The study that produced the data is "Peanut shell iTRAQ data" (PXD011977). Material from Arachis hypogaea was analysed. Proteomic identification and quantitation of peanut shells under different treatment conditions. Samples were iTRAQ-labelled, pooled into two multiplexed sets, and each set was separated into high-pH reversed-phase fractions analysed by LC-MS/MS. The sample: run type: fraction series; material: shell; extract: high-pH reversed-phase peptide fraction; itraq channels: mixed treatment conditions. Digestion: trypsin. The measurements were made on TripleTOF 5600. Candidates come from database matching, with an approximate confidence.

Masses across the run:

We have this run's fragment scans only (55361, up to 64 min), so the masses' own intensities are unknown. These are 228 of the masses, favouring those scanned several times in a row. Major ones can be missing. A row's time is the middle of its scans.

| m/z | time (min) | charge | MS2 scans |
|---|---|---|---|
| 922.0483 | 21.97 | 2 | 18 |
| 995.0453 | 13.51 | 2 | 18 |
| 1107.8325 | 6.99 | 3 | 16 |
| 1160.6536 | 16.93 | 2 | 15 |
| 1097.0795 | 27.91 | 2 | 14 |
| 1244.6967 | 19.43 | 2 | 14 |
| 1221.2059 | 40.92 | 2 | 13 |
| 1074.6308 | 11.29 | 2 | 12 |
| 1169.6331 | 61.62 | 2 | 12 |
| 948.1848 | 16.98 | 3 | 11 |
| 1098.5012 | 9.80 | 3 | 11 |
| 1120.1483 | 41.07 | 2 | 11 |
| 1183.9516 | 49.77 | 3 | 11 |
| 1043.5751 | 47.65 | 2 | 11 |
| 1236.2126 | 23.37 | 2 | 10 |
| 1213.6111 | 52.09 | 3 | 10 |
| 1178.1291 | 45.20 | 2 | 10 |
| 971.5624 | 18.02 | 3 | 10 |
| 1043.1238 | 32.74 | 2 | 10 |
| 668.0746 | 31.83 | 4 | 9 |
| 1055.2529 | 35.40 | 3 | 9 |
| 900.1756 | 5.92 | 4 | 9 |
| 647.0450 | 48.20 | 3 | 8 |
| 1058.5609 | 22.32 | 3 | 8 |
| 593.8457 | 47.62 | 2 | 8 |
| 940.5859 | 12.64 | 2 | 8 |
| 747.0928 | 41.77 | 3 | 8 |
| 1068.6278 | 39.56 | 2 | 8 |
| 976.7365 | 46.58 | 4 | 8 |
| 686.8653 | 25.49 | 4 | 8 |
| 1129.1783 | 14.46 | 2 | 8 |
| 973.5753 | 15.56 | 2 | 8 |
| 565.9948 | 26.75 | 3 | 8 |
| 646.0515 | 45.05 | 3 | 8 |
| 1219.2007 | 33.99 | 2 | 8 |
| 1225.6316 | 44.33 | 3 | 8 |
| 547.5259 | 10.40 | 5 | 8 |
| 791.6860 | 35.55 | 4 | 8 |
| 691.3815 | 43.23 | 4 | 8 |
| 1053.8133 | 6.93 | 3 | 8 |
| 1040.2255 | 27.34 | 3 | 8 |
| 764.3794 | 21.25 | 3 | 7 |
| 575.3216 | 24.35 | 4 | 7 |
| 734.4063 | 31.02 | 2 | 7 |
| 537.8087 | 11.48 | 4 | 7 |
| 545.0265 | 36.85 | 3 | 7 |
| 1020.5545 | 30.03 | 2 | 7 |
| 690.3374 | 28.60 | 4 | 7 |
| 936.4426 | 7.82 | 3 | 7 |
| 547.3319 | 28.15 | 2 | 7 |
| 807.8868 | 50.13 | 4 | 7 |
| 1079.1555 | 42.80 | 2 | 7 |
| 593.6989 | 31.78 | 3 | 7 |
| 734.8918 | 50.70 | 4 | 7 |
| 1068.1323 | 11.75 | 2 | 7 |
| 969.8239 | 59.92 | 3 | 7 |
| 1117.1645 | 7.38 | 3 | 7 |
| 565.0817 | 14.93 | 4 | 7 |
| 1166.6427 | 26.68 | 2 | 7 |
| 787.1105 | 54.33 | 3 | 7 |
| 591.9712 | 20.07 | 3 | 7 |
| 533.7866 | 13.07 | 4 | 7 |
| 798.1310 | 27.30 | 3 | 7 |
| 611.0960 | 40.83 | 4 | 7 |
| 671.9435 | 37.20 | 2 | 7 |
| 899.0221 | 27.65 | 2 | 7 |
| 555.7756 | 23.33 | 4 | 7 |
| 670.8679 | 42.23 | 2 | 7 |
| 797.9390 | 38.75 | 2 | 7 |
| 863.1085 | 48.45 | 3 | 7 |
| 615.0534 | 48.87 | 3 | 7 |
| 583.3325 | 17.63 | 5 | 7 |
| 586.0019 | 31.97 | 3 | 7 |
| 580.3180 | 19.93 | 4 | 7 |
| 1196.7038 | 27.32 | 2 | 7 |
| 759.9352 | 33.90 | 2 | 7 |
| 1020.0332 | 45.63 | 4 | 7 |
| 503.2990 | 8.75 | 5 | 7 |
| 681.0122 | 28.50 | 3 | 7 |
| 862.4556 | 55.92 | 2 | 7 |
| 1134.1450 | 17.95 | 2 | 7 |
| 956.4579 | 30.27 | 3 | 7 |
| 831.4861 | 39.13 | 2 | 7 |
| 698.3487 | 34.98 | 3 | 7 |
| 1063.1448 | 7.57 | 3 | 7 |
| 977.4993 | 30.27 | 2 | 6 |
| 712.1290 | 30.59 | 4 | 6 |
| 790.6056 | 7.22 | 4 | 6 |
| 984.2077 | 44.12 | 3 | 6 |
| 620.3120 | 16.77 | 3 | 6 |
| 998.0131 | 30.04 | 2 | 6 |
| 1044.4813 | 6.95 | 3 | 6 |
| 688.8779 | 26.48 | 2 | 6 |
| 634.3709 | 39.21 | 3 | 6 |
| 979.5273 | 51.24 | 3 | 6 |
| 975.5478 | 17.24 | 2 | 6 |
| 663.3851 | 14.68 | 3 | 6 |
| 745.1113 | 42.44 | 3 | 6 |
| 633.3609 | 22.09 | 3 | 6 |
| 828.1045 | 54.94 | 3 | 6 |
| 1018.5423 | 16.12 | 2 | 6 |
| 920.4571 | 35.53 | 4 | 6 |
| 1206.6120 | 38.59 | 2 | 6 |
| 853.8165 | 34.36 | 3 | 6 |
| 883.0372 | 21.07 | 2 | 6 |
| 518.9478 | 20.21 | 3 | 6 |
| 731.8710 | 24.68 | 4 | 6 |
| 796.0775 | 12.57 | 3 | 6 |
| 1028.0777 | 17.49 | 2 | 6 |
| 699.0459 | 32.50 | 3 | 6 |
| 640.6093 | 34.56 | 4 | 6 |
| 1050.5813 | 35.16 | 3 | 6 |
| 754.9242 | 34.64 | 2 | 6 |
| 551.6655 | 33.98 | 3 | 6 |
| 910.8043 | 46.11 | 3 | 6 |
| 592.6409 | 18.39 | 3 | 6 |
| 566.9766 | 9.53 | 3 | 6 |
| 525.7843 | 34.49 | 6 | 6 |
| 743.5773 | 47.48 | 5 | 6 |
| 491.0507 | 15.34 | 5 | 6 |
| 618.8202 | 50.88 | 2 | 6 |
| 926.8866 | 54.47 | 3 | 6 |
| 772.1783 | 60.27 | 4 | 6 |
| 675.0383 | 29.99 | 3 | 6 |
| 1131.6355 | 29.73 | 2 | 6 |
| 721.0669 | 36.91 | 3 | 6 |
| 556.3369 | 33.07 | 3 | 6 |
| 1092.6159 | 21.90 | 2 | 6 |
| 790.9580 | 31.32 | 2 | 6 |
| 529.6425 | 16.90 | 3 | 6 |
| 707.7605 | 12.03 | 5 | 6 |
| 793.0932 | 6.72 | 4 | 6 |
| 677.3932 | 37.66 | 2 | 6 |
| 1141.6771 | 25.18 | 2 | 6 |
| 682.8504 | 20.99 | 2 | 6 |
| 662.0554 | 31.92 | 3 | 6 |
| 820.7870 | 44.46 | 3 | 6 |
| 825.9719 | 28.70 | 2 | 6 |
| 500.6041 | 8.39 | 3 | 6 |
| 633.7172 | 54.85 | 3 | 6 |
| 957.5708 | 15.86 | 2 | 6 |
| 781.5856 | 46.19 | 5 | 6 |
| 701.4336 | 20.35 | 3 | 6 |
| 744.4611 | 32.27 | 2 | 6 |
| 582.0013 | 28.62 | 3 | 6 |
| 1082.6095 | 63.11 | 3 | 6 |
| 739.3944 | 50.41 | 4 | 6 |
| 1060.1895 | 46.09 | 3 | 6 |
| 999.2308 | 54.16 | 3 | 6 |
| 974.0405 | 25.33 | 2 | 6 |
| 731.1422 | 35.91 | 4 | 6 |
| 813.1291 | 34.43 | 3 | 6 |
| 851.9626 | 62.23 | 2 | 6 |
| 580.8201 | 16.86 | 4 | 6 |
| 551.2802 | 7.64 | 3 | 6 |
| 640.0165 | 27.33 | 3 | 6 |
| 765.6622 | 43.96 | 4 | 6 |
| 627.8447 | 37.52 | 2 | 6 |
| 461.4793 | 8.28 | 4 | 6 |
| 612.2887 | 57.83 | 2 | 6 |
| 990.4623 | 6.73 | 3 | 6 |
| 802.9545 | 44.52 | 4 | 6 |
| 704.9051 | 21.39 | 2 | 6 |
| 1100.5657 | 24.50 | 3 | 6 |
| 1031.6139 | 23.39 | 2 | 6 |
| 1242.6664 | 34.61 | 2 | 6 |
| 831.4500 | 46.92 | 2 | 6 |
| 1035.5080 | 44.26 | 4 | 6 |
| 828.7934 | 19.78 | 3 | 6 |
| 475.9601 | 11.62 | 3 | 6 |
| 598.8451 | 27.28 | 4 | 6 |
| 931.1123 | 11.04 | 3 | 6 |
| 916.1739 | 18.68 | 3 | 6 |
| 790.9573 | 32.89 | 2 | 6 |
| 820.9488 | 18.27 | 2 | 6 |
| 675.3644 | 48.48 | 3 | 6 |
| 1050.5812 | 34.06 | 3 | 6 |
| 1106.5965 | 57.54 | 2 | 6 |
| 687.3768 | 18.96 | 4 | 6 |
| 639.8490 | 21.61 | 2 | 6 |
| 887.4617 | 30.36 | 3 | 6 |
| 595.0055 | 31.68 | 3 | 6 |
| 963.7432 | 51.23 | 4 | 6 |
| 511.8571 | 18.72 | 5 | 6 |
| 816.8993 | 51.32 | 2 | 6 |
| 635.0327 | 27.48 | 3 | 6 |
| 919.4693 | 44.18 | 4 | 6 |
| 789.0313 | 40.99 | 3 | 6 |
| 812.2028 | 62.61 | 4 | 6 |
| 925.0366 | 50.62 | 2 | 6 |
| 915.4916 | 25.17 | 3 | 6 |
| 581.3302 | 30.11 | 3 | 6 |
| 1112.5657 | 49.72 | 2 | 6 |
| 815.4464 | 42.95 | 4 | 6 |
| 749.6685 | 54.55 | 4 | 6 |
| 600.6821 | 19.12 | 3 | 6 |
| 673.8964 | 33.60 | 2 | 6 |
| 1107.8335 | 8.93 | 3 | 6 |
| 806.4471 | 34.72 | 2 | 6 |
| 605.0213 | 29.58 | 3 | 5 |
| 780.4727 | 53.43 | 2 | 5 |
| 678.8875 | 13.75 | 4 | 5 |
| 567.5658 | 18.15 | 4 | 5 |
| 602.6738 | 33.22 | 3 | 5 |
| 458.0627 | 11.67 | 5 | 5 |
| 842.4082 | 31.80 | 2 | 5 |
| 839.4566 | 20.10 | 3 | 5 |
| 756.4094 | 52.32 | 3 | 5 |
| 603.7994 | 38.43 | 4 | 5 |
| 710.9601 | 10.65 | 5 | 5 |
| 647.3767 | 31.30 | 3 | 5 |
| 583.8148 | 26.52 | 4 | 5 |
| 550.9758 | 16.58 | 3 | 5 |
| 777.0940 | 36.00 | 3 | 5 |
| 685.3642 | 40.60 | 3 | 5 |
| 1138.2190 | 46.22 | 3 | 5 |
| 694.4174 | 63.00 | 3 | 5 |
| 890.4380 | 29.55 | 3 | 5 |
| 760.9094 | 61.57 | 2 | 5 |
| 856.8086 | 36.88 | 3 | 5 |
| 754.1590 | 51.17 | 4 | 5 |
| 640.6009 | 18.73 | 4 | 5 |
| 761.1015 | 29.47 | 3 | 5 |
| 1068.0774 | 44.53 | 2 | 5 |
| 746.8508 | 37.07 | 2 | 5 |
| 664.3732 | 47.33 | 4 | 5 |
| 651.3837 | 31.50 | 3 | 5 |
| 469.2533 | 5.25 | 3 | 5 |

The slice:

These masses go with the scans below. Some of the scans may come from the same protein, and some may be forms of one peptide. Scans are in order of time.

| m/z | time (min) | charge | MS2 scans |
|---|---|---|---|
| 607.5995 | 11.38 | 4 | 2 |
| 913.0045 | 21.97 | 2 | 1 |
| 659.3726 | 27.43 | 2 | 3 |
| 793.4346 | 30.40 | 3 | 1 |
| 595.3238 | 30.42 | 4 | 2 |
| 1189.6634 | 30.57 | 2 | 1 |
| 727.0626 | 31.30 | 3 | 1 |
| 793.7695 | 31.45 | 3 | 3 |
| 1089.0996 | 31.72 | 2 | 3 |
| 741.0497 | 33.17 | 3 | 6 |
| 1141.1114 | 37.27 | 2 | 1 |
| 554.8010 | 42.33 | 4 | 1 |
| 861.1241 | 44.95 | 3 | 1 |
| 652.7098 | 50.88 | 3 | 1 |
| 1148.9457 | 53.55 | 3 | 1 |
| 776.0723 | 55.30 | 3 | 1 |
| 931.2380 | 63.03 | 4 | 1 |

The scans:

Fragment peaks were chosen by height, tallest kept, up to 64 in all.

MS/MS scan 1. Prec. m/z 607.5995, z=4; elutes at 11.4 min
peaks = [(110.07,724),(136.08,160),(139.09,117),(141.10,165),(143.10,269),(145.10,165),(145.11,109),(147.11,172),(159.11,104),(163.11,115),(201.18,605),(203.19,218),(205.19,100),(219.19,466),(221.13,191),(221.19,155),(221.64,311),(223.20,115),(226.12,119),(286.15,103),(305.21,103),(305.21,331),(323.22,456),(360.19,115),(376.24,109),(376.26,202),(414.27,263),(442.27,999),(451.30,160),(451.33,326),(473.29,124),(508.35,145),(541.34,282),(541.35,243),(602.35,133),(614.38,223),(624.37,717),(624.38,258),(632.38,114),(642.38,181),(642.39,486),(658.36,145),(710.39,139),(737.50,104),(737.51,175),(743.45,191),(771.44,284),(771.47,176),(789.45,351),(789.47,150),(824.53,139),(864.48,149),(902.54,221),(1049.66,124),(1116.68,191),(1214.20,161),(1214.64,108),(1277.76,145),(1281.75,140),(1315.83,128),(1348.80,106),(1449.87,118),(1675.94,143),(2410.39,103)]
Rank 1: [+304.2054]-SK[+304.2054]PQIN[+0.9840]ATLNHYK[+304.2054] (confidence 55%)
Protein: Annexin (Ahy_A07g036384, A0A445CG06), if the peptide is right
Peak assignments: imm. H (110.07); imm. Y (136.08); cleaved tag (305.21); y1 (451.33); y2 (614.38); b2 (824.53); b4 (1049.66); precursor 2+ (1214.20); b6 (1277.76); b7 (1348.80); b8 (1449.87)

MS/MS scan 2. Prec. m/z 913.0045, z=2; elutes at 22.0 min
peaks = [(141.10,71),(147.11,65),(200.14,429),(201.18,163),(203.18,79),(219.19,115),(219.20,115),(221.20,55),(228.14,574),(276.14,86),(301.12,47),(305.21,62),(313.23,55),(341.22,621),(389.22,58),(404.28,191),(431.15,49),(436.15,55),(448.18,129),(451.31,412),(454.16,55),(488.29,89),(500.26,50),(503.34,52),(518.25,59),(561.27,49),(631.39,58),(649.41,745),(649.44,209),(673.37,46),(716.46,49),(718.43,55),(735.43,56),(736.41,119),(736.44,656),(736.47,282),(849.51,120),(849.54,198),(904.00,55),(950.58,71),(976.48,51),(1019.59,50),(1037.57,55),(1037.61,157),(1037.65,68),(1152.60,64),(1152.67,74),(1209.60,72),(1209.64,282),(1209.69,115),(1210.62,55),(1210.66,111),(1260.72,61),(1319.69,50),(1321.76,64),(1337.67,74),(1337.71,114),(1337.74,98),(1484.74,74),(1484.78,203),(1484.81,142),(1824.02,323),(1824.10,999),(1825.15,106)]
Rank 1: NLIFQGDSTISPTK[+304.2054] (confidence 99%)
Protein: Legume lectin domain-containing protein (Ahy_B09g098981, A0A444XSK8)
Peak assignments: a2 (200.14); b2 (228.14); QGD internal (301.12); cleaved tag (305.21); b3 (341.22); IFQ internal (389.22); FQGD internal (448.18); y1 (451.31); b4 (488.29); y3 (649.41); b6 (673.37); y4-H2O (718.43); y4 (736.44); y5 (849.54); precursor-H2O 2+ (904.00); y6 (950.58); b9 (976.48); y7-H2O (1019.59); y7 (1037.61); y9 (1209.64); y10-H2O (1319.69); y10 (1337.71); y11 (1484.78)

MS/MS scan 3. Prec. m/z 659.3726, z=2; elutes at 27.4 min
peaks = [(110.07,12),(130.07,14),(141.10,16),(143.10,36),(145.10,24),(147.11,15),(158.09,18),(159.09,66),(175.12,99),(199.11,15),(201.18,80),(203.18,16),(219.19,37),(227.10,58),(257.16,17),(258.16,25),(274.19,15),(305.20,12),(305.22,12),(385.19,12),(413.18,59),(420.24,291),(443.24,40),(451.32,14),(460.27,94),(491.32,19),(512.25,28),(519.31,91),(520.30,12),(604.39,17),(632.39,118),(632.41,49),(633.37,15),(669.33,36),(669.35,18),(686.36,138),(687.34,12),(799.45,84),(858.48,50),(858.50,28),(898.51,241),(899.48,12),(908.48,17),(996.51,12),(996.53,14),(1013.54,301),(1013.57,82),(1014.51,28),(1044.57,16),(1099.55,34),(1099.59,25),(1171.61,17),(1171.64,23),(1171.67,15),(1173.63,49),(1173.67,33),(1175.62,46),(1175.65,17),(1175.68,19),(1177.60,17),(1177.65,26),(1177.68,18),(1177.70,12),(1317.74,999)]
Rank 1: [+304.2054]-DVLPEWVR (confidence 99%)
Protein: Legume lectin domain-containing protein (Ahy_B09g098981, A0A444XSK8)
Peak assignments: y1-NH3 (158.09); imm. W (159.09); y1 (175.12); y2-NH3 (257.16); y2 (274.19); PEW internal (413.18); b1 (420.24); y3-NH3 (443.24); y3 (460.27); a2 (491.32); b2 (519.31); a3 (604.39); b3 (632.39); y5-NH3 (669.33); y5 (686.36); y6 (799.45); b5 (858.48); y7 (898.51); b6 (1044.57)

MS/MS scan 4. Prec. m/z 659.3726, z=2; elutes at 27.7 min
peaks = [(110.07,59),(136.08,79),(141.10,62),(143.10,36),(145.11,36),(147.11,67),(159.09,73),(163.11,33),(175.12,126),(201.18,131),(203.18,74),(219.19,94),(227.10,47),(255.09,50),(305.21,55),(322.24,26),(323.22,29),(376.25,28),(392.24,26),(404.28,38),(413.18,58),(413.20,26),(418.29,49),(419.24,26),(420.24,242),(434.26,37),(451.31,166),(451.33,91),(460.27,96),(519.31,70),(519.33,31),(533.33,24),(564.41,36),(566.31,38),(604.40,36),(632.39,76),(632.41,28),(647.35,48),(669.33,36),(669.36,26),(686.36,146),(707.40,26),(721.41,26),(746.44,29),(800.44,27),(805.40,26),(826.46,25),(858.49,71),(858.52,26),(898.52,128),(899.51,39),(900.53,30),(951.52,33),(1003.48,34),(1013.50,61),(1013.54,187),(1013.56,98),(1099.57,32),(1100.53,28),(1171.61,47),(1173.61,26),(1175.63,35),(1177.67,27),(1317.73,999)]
Same precursor as scan 3 and at about the same time. The peaks in common include scan 3's b1, b2, b3, b5, y1, y3, y5 and y7.
Rank 1: [+304.2054]-DVLPEWVR (confidence 85%)
Protein: Legume lectin domain-containing protein (Ahy_B09g098981, A0A444XSK8)
Peak assignments: imm. W (159.09); y1 (175.12); cleaved tag (305.21); a1 (392.24); b1 (420.24); y3 (460.27); b2 (519.31); a3 (604.40); b3 (632.39); y5-NH3 (669.33); y5 (686.36); b5 (858.49); y7 (898.52)

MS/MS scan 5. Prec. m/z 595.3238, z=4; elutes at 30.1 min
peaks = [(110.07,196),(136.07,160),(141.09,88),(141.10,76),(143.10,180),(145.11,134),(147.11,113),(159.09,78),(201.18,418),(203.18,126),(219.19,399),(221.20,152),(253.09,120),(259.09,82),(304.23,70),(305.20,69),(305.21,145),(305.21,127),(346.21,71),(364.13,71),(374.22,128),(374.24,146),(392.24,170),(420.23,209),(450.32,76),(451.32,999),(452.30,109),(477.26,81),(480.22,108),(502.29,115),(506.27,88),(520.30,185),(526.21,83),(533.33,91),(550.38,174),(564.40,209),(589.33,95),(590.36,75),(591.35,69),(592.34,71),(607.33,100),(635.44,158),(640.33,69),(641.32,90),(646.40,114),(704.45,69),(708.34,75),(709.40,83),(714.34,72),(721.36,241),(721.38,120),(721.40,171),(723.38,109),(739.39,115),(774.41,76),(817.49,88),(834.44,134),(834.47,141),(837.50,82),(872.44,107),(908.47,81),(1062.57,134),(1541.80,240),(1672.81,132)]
Rank 1: [+304.2054]-SQSGGLLDVQHDMAALK[+304.2054] (confidence 99%)
Protein: threonine synthase (Ahy_B08g094345, A0A444Y8N8)
Peak assignments: imm. H (110.07); cleaved tag (305.21); b1 (392.24); y1 (451.32); DVQH internal (480.22); b2-H2O (502.29); b2 (520.30); y2 (564.40); b3-H2O (589.33); b3 (607.33); y3 (635.44); b5 (721.38); b6 (834.47); y5 (837.50); b14 2+ (872.44); b8 (1062.57); b12 (1541.80); b13 (1672.81)

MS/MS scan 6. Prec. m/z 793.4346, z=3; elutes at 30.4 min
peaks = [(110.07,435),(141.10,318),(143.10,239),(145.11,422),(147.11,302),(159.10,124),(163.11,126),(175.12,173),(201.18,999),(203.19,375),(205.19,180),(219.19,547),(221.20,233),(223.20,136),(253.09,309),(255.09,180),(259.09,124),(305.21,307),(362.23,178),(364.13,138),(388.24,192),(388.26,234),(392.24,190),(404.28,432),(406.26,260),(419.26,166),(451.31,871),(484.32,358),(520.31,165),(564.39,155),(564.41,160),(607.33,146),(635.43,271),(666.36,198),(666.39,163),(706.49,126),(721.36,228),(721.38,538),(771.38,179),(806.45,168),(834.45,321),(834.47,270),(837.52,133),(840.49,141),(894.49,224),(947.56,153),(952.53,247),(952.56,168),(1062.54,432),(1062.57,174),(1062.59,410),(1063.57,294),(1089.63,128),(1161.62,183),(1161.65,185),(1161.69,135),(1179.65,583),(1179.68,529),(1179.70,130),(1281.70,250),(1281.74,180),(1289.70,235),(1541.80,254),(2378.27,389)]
Same neutral mass as scan 5, at another charge and at about the same time. Recurring here: scan 5's b5, b6, b8, b12, y1, y2, y3 and y5.
Rank 1: [+304.2054]-SQSGGLLDVQHDMAALK[+304.2054] (confidence 99%)
Protein: threonine synthase (Ahy_B08g094345, A0A444Y8N8)
Peak assignments: imm. H (110.07); cleaved tag (305.21); b1 (392.24); y5 2+ (419.26); y1 (451.31); b2 (520.31); y2 (564.41); b3 (607.33); y3 (635.43); y4 (706.49); b5 (721.38); b12 2+ (771.38); b6 (834.47); y5 (837.52); b7 (947.56); y6 (952.53); b8 (1062.57); b9 (1161.65); b10 (1289.70); b12 (1541.80)

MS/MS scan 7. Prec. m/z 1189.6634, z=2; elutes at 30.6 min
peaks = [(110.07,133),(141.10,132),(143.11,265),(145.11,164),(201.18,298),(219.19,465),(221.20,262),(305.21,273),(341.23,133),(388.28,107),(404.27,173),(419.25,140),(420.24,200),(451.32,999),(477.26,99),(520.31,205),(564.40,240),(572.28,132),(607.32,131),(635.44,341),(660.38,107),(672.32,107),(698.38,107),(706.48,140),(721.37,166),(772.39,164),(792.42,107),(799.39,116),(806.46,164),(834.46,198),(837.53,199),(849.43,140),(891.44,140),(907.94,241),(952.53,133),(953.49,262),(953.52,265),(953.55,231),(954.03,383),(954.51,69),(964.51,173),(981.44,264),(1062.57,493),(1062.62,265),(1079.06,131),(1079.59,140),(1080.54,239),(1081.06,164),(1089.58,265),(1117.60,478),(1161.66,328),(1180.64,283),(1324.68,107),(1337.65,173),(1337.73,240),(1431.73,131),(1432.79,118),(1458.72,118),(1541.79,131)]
The same neutral mass as scan 6, in a different charge state and at about the same time. Recurring here: scan 6's b9, b12, y1, y2, y3, y4, y5 and y6.
Rank 1: [+304.2054]-SQSGGLLDVQHDMAALK[+304.2054] (confidence 99%)
Protein: threonine synthase (Ahy_B08g094345, A0A444Y8N8)
Peak assignments: imm. H (110.07); y1 (451.32); b2 (520.31); y2 (564.40); y3 (635.44); y4 (706.48); b5 (721.37); a6 (806.46); b6 (834.46); y5 (837.53); b15 2+ (907.94); y6 (952.53); b16 2+ (964.51); b8 (1062.57); b9 (1161.66); precursor-H2O 2+ (1180.64); b12 (1541.79)

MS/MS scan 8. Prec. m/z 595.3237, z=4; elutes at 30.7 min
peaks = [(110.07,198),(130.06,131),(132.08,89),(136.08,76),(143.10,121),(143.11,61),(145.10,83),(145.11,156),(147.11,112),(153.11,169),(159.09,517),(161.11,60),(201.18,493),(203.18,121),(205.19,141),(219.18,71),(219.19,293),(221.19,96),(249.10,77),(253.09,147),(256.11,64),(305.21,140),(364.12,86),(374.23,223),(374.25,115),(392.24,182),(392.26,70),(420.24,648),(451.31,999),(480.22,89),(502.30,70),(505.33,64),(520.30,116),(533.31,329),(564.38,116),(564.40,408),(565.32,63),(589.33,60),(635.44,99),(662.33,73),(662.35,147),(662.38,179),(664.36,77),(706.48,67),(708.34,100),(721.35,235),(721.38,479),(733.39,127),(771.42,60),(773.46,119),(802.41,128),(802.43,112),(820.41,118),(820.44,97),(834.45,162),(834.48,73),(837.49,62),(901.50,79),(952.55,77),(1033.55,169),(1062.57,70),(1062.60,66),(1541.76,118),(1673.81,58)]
The same precursor as scan 5. Recurring here: scan 5's b2, b5, b6, b8, b12, y1, y2 and y3.
Rank 1: [+304.2054]-SQSGGLLDVQHDMAALK[+304.2054] (confidence 99%)
Protein: threonine synthase (Ahy_B08g094345, A0A444Y8N8)
Peak assignments: imm. H (110.07); b1 (392.24); y1 (451.31); b2-H2O (502.30); b2 (520.30); y2 (564.40); b3-H2O (589.33); y3 (635.44); b4 (664.36); y4 (706.48); b5 (721.38); b6 (834.48); y6 (952.55); b8 (1062.57); b12 (1541.76)

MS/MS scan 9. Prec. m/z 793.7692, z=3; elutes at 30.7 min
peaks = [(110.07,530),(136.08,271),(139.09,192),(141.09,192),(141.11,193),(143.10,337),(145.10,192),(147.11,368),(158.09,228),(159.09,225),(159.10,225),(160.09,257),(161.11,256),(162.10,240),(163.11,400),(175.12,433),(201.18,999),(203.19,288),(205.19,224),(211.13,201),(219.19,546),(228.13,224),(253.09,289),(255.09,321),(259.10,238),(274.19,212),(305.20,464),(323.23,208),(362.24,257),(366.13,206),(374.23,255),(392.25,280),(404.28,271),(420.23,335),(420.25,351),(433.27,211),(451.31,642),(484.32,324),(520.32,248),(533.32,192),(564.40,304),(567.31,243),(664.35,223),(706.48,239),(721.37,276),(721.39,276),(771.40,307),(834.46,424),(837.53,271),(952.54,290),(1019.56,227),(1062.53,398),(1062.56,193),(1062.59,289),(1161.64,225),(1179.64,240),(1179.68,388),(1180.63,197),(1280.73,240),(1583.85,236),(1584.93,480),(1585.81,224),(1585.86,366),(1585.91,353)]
Rank 1: [+304.2054]-SQSGGLLDVQHDMAALK[+304.2054] as its M+1 isotope (confidence 98%)
Protein: threonine synthase (Ahy_B08g094345, A0A444Y8N8)
Peak assignments: imm. H (110.07); GGL internal (228.13); y2-NH3 2+ (274.19); b1 (392.25); y1 (451.31); y2 (564.40); b4 (664.35); y4 (706.48); b5 (721.37); b12 2+ (771.40); b6 (834.46); y5 (837.53); y6 (952.54); b8 (1062.56); b9 (1161.64)

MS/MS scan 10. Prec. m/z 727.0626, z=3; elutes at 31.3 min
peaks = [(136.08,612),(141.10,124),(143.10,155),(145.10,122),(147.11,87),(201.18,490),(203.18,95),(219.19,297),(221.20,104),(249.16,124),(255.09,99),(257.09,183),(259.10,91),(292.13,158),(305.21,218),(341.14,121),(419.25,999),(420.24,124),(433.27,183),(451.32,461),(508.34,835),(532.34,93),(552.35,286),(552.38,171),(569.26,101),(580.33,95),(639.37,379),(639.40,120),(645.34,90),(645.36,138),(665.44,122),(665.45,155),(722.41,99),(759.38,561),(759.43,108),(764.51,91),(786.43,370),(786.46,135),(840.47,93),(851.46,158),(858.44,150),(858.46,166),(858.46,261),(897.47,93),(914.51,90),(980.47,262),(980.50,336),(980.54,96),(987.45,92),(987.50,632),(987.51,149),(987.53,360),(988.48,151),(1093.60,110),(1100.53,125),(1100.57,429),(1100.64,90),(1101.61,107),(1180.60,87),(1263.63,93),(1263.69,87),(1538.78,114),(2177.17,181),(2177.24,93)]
Rank 1: [+304.2054]-NPENVELYQFMGK[+304.2054] as its M+2 isotope (confidence 99%)
Protein: methionine--tRNA ligase (Ahy_A03g016141, A0A445E2D4)
Peak assignments: imm. Y (136.08); cleaved tag (305.21); PEN internal (341.14); b1 (419.25); y1 (451.32); y2 (508.34); PENVE internal (569.26); y3 (639.37); b3 (645.34); b4 (759.38); y4 (786.46); b5 (858.46); y5-NH3 (897.47); y5 (914.51); b6 (987.51); b7 (1100.57); b8 (1263.63); b10 (1538.78)

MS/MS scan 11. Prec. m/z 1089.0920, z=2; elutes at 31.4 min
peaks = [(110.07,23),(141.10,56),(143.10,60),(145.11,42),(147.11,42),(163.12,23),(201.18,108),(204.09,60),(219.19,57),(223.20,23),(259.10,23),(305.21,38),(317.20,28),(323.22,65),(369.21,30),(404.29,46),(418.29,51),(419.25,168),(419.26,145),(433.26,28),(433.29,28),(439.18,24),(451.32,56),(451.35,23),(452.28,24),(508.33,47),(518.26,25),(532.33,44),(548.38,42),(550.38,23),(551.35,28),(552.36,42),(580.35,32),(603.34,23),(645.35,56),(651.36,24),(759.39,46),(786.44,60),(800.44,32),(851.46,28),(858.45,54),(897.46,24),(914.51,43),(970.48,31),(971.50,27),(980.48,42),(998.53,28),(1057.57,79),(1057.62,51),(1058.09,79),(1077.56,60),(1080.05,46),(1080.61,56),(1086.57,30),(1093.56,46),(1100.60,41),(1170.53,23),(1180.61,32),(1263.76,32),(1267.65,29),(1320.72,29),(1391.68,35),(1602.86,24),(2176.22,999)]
Rank 1: [+304.2054]-NPENVELYQFMGK[+304.2054] (confidence 99%)
Protein: methionine--tRNA ligase (Ahy_A03g016141, A0A445E2D4)
Peak assignments: cleaved tag (305.21); b1 (419.25); y1 (451.32); y2 (508.33); b3 (645.35); y8-H2O 2+ (651.36); b4 (759.39); y4 (786.44); b5 (858.45); y5-NH3 (897.46); y5 (914.51); b6-NH3 (970.48); y6 (1077.56); precursor-H2O 2+ (1080.05); b7 (1100.60); b9 (1391.68)

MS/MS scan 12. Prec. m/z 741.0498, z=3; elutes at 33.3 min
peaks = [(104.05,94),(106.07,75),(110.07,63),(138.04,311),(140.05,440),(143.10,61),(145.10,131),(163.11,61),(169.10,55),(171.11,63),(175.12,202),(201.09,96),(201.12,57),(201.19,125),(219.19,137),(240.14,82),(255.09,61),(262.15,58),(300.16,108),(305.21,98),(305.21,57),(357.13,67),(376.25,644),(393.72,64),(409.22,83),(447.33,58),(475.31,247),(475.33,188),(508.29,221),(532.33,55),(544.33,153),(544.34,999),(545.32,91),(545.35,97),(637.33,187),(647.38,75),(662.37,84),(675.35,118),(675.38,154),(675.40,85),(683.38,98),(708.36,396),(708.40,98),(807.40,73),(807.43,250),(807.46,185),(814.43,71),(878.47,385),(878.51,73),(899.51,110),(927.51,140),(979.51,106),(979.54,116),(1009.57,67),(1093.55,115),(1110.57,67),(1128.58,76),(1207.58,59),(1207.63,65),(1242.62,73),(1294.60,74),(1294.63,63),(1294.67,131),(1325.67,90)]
Rank 1: no confident match

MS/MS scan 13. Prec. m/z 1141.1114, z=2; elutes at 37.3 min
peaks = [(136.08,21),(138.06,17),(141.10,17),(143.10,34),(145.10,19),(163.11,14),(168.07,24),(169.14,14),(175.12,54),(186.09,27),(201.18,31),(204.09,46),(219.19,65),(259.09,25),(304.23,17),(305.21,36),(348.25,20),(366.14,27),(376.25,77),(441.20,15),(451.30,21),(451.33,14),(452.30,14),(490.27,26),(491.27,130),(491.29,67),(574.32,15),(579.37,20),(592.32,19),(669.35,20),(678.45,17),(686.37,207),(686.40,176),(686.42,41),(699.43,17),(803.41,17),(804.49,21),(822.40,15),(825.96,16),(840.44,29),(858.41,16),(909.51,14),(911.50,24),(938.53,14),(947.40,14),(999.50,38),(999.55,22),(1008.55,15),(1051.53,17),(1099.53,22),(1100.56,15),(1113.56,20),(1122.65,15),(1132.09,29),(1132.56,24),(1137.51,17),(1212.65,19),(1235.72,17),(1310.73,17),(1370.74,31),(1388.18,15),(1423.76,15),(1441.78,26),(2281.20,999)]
Rank 1: [+304.2054]-AN[+0.9840]TTFASAIQIGDPVSIDR (confidence 95%)
Protein: threonine synthase (Ahy_B08g094345, A0A444Y8N8)
Peak assignments: y1 (175.12); a1 (348.25); b1 (376.25); y4 (490.27); b2 (491.27); b3-H2O (574.32); b3 (592.32); y6-NH3 (669.35); y6 (686.40); b5 (840.44); b6 (911.50); b8-H2O (1051.53); precursor-H2O 2+ (1132.09); y11 (1212.65); y13 (1370.74); b11 (1423.76); y14 (1441.78)

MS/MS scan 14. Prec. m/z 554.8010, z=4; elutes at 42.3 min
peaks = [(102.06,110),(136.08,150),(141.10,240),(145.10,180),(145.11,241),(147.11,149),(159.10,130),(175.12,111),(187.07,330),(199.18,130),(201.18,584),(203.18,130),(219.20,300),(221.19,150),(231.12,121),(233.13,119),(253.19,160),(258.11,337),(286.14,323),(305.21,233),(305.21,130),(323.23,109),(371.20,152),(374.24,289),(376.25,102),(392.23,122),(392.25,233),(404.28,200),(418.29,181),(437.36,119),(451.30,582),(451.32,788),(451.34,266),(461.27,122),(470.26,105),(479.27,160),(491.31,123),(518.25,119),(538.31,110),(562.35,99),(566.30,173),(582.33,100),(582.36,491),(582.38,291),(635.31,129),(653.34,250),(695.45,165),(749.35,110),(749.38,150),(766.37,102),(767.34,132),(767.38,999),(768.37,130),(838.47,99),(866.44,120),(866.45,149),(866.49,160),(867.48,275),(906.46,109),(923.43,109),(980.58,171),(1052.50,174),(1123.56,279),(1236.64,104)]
Rank 1: [+304.2054]-SSSSNVGEALLGDIMK[+304.2054] (confidence 99%)
Protein: Serine carboxypeptidase-like (Ahy_B08g094454, A0A444Y8Z3)
Peak assignments: cleaved tag (305.21); b1 (392.25); y1 (451.32); b2-H2O (461.27); b2 (479.27); a3 (538.31); b3 (566.30); y2 (582.36); b4 (653.34); y3 (695.45); b5-H2O (749.38); b5 (767.38); b6 (866.45); y5 (867.48); b7-NH3 (906.46); y6 (980.58); b8 (1052.50); b9 (1123.56); b10 (1236.64)

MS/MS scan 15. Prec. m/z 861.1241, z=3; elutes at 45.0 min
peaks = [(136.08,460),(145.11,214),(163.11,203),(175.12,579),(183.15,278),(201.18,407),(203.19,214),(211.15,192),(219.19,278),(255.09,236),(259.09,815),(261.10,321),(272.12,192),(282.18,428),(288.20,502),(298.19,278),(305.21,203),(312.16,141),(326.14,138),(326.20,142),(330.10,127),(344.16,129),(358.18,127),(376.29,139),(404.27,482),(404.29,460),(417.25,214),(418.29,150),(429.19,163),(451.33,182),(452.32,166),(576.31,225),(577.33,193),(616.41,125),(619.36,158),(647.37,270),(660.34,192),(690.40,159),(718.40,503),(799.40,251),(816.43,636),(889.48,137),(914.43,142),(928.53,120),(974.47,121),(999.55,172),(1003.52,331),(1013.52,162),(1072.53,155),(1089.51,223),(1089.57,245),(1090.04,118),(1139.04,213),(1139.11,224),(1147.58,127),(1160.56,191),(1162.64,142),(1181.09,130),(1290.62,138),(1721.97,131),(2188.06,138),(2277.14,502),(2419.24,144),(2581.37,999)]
Rank 1: [+304.2054]-VGDAAPLAYIEFVDRENELR (confidence 99%)
Protein: Ribosomal protein L17 (Ahy_A09g045902, A0A445BNE4)
Peak assignments: imm. Y (136.08); y1 (175.12); APL internal (282.18); y2 (288.20); cleaved tag (305.21); b4 (647.37); y5 (660.34); b5 (718.40); y6-NH3 (799.40); y6 (816.43); y7-NH3 (914.43); b7 (928.53); y17 2+ (1003.52); y19 2+ (1089.57); b18 2+ (1147.58); y9-NH3 (1160.56); b9 (1162.64); b18-NH3 (2277.14); precursor (2581.37)

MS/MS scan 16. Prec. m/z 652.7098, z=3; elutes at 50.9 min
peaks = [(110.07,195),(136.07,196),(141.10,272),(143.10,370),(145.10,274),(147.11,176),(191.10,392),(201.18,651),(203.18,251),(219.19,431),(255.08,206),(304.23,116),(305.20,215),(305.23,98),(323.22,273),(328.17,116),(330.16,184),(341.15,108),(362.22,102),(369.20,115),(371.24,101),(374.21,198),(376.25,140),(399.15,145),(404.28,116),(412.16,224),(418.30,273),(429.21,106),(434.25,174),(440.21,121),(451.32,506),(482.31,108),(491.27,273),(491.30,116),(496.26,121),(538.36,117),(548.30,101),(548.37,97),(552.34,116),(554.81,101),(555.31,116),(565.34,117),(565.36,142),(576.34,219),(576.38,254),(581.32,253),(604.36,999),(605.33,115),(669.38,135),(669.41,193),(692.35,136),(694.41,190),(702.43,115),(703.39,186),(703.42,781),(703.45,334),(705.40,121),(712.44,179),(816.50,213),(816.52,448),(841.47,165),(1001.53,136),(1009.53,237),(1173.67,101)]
Rank 1: [+304.2054]-EGLVLLEDAFNK[+304.2054] (confidence 99%)
Protein: Glutathione S-transferase (Ahy_B03g062663, A0A444ZUW9)
Peak assignments: b1 (434.25); y1 (451.32); b2 (491.27); y2 (565.36); b3 (604.36); b4 (703.42); y3 (712.44); b5 (816.52); y6-H2O (1009.53); b8 (1173.67)

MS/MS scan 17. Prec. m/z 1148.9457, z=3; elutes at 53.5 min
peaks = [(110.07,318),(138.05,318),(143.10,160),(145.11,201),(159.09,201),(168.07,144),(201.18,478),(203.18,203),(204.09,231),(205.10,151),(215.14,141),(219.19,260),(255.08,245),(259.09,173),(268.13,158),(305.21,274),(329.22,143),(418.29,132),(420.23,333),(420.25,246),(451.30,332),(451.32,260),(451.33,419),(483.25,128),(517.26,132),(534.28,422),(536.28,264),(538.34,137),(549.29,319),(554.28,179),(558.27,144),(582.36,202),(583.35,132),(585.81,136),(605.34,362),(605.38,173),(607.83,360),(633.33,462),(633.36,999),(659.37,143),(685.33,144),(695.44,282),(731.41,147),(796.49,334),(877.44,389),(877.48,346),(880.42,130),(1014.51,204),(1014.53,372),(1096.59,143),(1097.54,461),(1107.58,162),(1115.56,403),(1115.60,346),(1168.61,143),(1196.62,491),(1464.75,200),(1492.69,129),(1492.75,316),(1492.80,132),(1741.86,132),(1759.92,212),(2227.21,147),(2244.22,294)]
Rank 1: [+304.2054]-DNVPFHTVMFPSTLLGTGENWTLMK[+304.2054] as its M+1 isotope (confidence 80%); else [+304.2054]-DNVPFHTVMFPSTLLGTGEN[+0.9840]WTLMK[+304.2054] (confidence 10%)
Protein: methionine--tRNA ligase (Ahy_A03g016141, A0A445E2D4)
Peak assignments for the leading candidate: imm. H (110.07); y1 (451.32); b2-NH3 (517.26); b2 (534.28); b7-H2O 2+ (549.29); y2 (582.36); b8 2+ (607.83); y8-NH3 2+ (633.33); b3 (633.36); y3 (695.44); y4 (796.49); b5 (877.48); b6 (1014.53); b7 (1115.56); y17 2+ (1115.60); b8-H2O (1196.62); b10 (1492.75)

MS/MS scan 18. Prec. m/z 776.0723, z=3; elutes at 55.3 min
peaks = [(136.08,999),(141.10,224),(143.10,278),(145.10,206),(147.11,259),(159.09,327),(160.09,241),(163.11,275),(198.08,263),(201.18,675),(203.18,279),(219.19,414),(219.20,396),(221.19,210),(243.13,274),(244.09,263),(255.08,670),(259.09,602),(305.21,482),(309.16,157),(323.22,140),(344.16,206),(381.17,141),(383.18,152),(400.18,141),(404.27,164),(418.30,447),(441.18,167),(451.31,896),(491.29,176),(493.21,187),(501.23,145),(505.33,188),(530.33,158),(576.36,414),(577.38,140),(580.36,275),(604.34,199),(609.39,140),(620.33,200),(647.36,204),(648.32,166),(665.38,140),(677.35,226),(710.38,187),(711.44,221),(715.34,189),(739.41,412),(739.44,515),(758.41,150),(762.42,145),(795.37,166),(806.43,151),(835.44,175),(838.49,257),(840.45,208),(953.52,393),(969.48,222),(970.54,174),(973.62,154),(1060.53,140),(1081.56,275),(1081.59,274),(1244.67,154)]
Rank 1: [+304.2054]-ISAYVDQYIEEMEK[+304.2054] (confidence 99%)
Protein: methionine--tRNA ligase (Ahy_A03g016141, A0A445E2D4)
Peak assignments: imm. Y (136.08); cleaved tag (305.21); b1 (418.30); y1 (451.31); b2 (505.33); b3 (576.36); y2 (580.36); b4 (739.44); b5 (838.49); y4 (840.45); b6 (953.52); y5 (969.48); b7 (1081.59)

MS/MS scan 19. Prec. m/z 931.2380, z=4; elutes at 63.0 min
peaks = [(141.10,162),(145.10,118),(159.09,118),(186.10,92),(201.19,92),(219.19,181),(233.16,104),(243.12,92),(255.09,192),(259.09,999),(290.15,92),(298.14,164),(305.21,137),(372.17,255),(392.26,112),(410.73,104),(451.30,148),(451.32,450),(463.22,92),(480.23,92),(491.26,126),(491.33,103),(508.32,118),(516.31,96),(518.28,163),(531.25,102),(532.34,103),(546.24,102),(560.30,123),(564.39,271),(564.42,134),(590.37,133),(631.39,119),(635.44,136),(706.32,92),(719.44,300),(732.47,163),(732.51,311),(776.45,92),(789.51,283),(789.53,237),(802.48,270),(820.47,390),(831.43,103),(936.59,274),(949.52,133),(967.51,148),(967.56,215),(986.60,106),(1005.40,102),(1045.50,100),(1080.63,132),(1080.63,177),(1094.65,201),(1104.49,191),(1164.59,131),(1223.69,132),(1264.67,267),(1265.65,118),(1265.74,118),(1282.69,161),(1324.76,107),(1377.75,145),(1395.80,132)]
Rank 1: [+304.2054]-SVVETFLDSLPSMFQDNANVESAFGPALK[+304.2054] (confidence 90%)
Protein: Protein transport protein Sec24-like (Ahy_B06g080897, A0A444YJC7)
Peak assignments: cleaved tag (305.21); y1 (451.32); FLDS internal (463.22); y2 (564.39); y3 (635.44); b4 (719.44); y5 (789.51); b5 (820.47); y6 (936.59); b6-H2O (949.52); b7 (1080.63); y8 (1094.65); y9 (1223.69); b9-H2O (1264.67); b9 (1282.69); b10-H2O (1377.75)

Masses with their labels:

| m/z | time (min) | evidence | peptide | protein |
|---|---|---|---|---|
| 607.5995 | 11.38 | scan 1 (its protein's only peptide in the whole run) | [+304.2054]-SK[+304.2054]PQIN[+0.9840]ATLNHYK[+304.2054] (uncertain) | Annexin (A0A445CG06), if the peptide is right (rests on one peptide) |
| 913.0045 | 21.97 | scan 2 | NLIFQGDSTISPTK[+304.2054] | Legume lectin domain-containing protein (A0A444XSK8) |
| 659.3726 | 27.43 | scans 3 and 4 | [+304.2054]-DVLPEWVR | Legume lectin domain-containing protein (A0A444XSK8) |
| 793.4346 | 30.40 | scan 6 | [+304.2054]-SQSGGLLDVQHDMAALK[+304.2054] | threonine synthase (A0A444Y8N8) |
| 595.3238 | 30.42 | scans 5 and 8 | [+304.2054]-SQSGGLLDVQHDMAALK[+304.2054] | threonine synthase (A0A444Y8N8) |
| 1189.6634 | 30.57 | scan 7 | [+304.2054]-SQSGGLLDVQHDMAALK[+304.2054] | threonine synthase (A0A444Y8N8) |
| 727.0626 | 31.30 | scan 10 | [+304.2054]-NPENVELYQFMGK[+304.2054] as its M+2 isotope | methionine--tRNA ligase (A0A445E2D4) |
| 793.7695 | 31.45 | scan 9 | [+304.2054]-SQSGGLLDVQHDMAALK[+304.2054] as its M+1 isotope | threonine synthase (A0A444Y8N8) |
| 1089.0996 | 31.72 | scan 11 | [+304.2054]-NPENVELYQFMGK[+304.2054] | methionine--tRNA ligase (A0A445E2D4) |
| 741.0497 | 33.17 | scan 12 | unassigned | - |
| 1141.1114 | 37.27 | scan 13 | [+304.2054]-AN[+0.9840]TTFASAIQIGDPVSIDR | threonine synthase (A0A444Y8N8) |
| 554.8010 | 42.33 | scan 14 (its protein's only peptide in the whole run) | [+304.2054]-SSSSNVGEALLGDIMK[+304.2054] | Serine carboxypeptidase-like (A0A444Y8Z3) (rests on one peptide) |
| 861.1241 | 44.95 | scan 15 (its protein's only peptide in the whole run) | [+304.2054]-VGDAAPLAYIEFVDRENELR | Ribosomal protein L17 (A0A445BNE4) (rests on one peptide) |
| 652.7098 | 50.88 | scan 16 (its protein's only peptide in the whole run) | [+304.2054]-EGLVLLEDAFNK[+304.2054] | Glutathione S-transferase (A0A444ZUW9) (rests on one peptide) |
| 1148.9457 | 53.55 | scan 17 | [+304.2054]-DNVPFHTVMFPSTLLGTGENWTLMK[+304.2054] as its M+1 isotope (uncertain) | methionine--tRNA ligase (A0A445E2D4) |
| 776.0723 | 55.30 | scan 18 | [+304.2054]-ISAYVDQYIEEMEK[+304.2054] | methionine--tRNA ligase (A0A445E2D4) |
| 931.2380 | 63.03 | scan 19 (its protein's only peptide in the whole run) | [+304.2054]-SVVETFLDSLPSMFQDNANVESAFGPALK[+304.2054] | Protein transport protein Sec24-like (A0A444YJC7) (rests on one peptide) |

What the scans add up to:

- Scans 2, 3 and 4: 2 peptides of Legume lectin domain-containing protein (Ahy_B09g098981, A0A444XSK8). These scans cover residues 49-62 and 235-242 of its 275 residues.
- Scans 5, 6, 7, 8, 9 and 13: 2 peptides of threonine synthase (Ahy_B08g094345, A0A444Y8N8). These scans cover residues 97-113 and 381-399 of its 518 residues.
- Scans 10, 11, 17 and 18: 3 peptides of methionine--tRNA ligase (Ahy_A03g016141, A0A445E2D4). These scans cover residues 355-392 and 508-521 of its 2009 residues.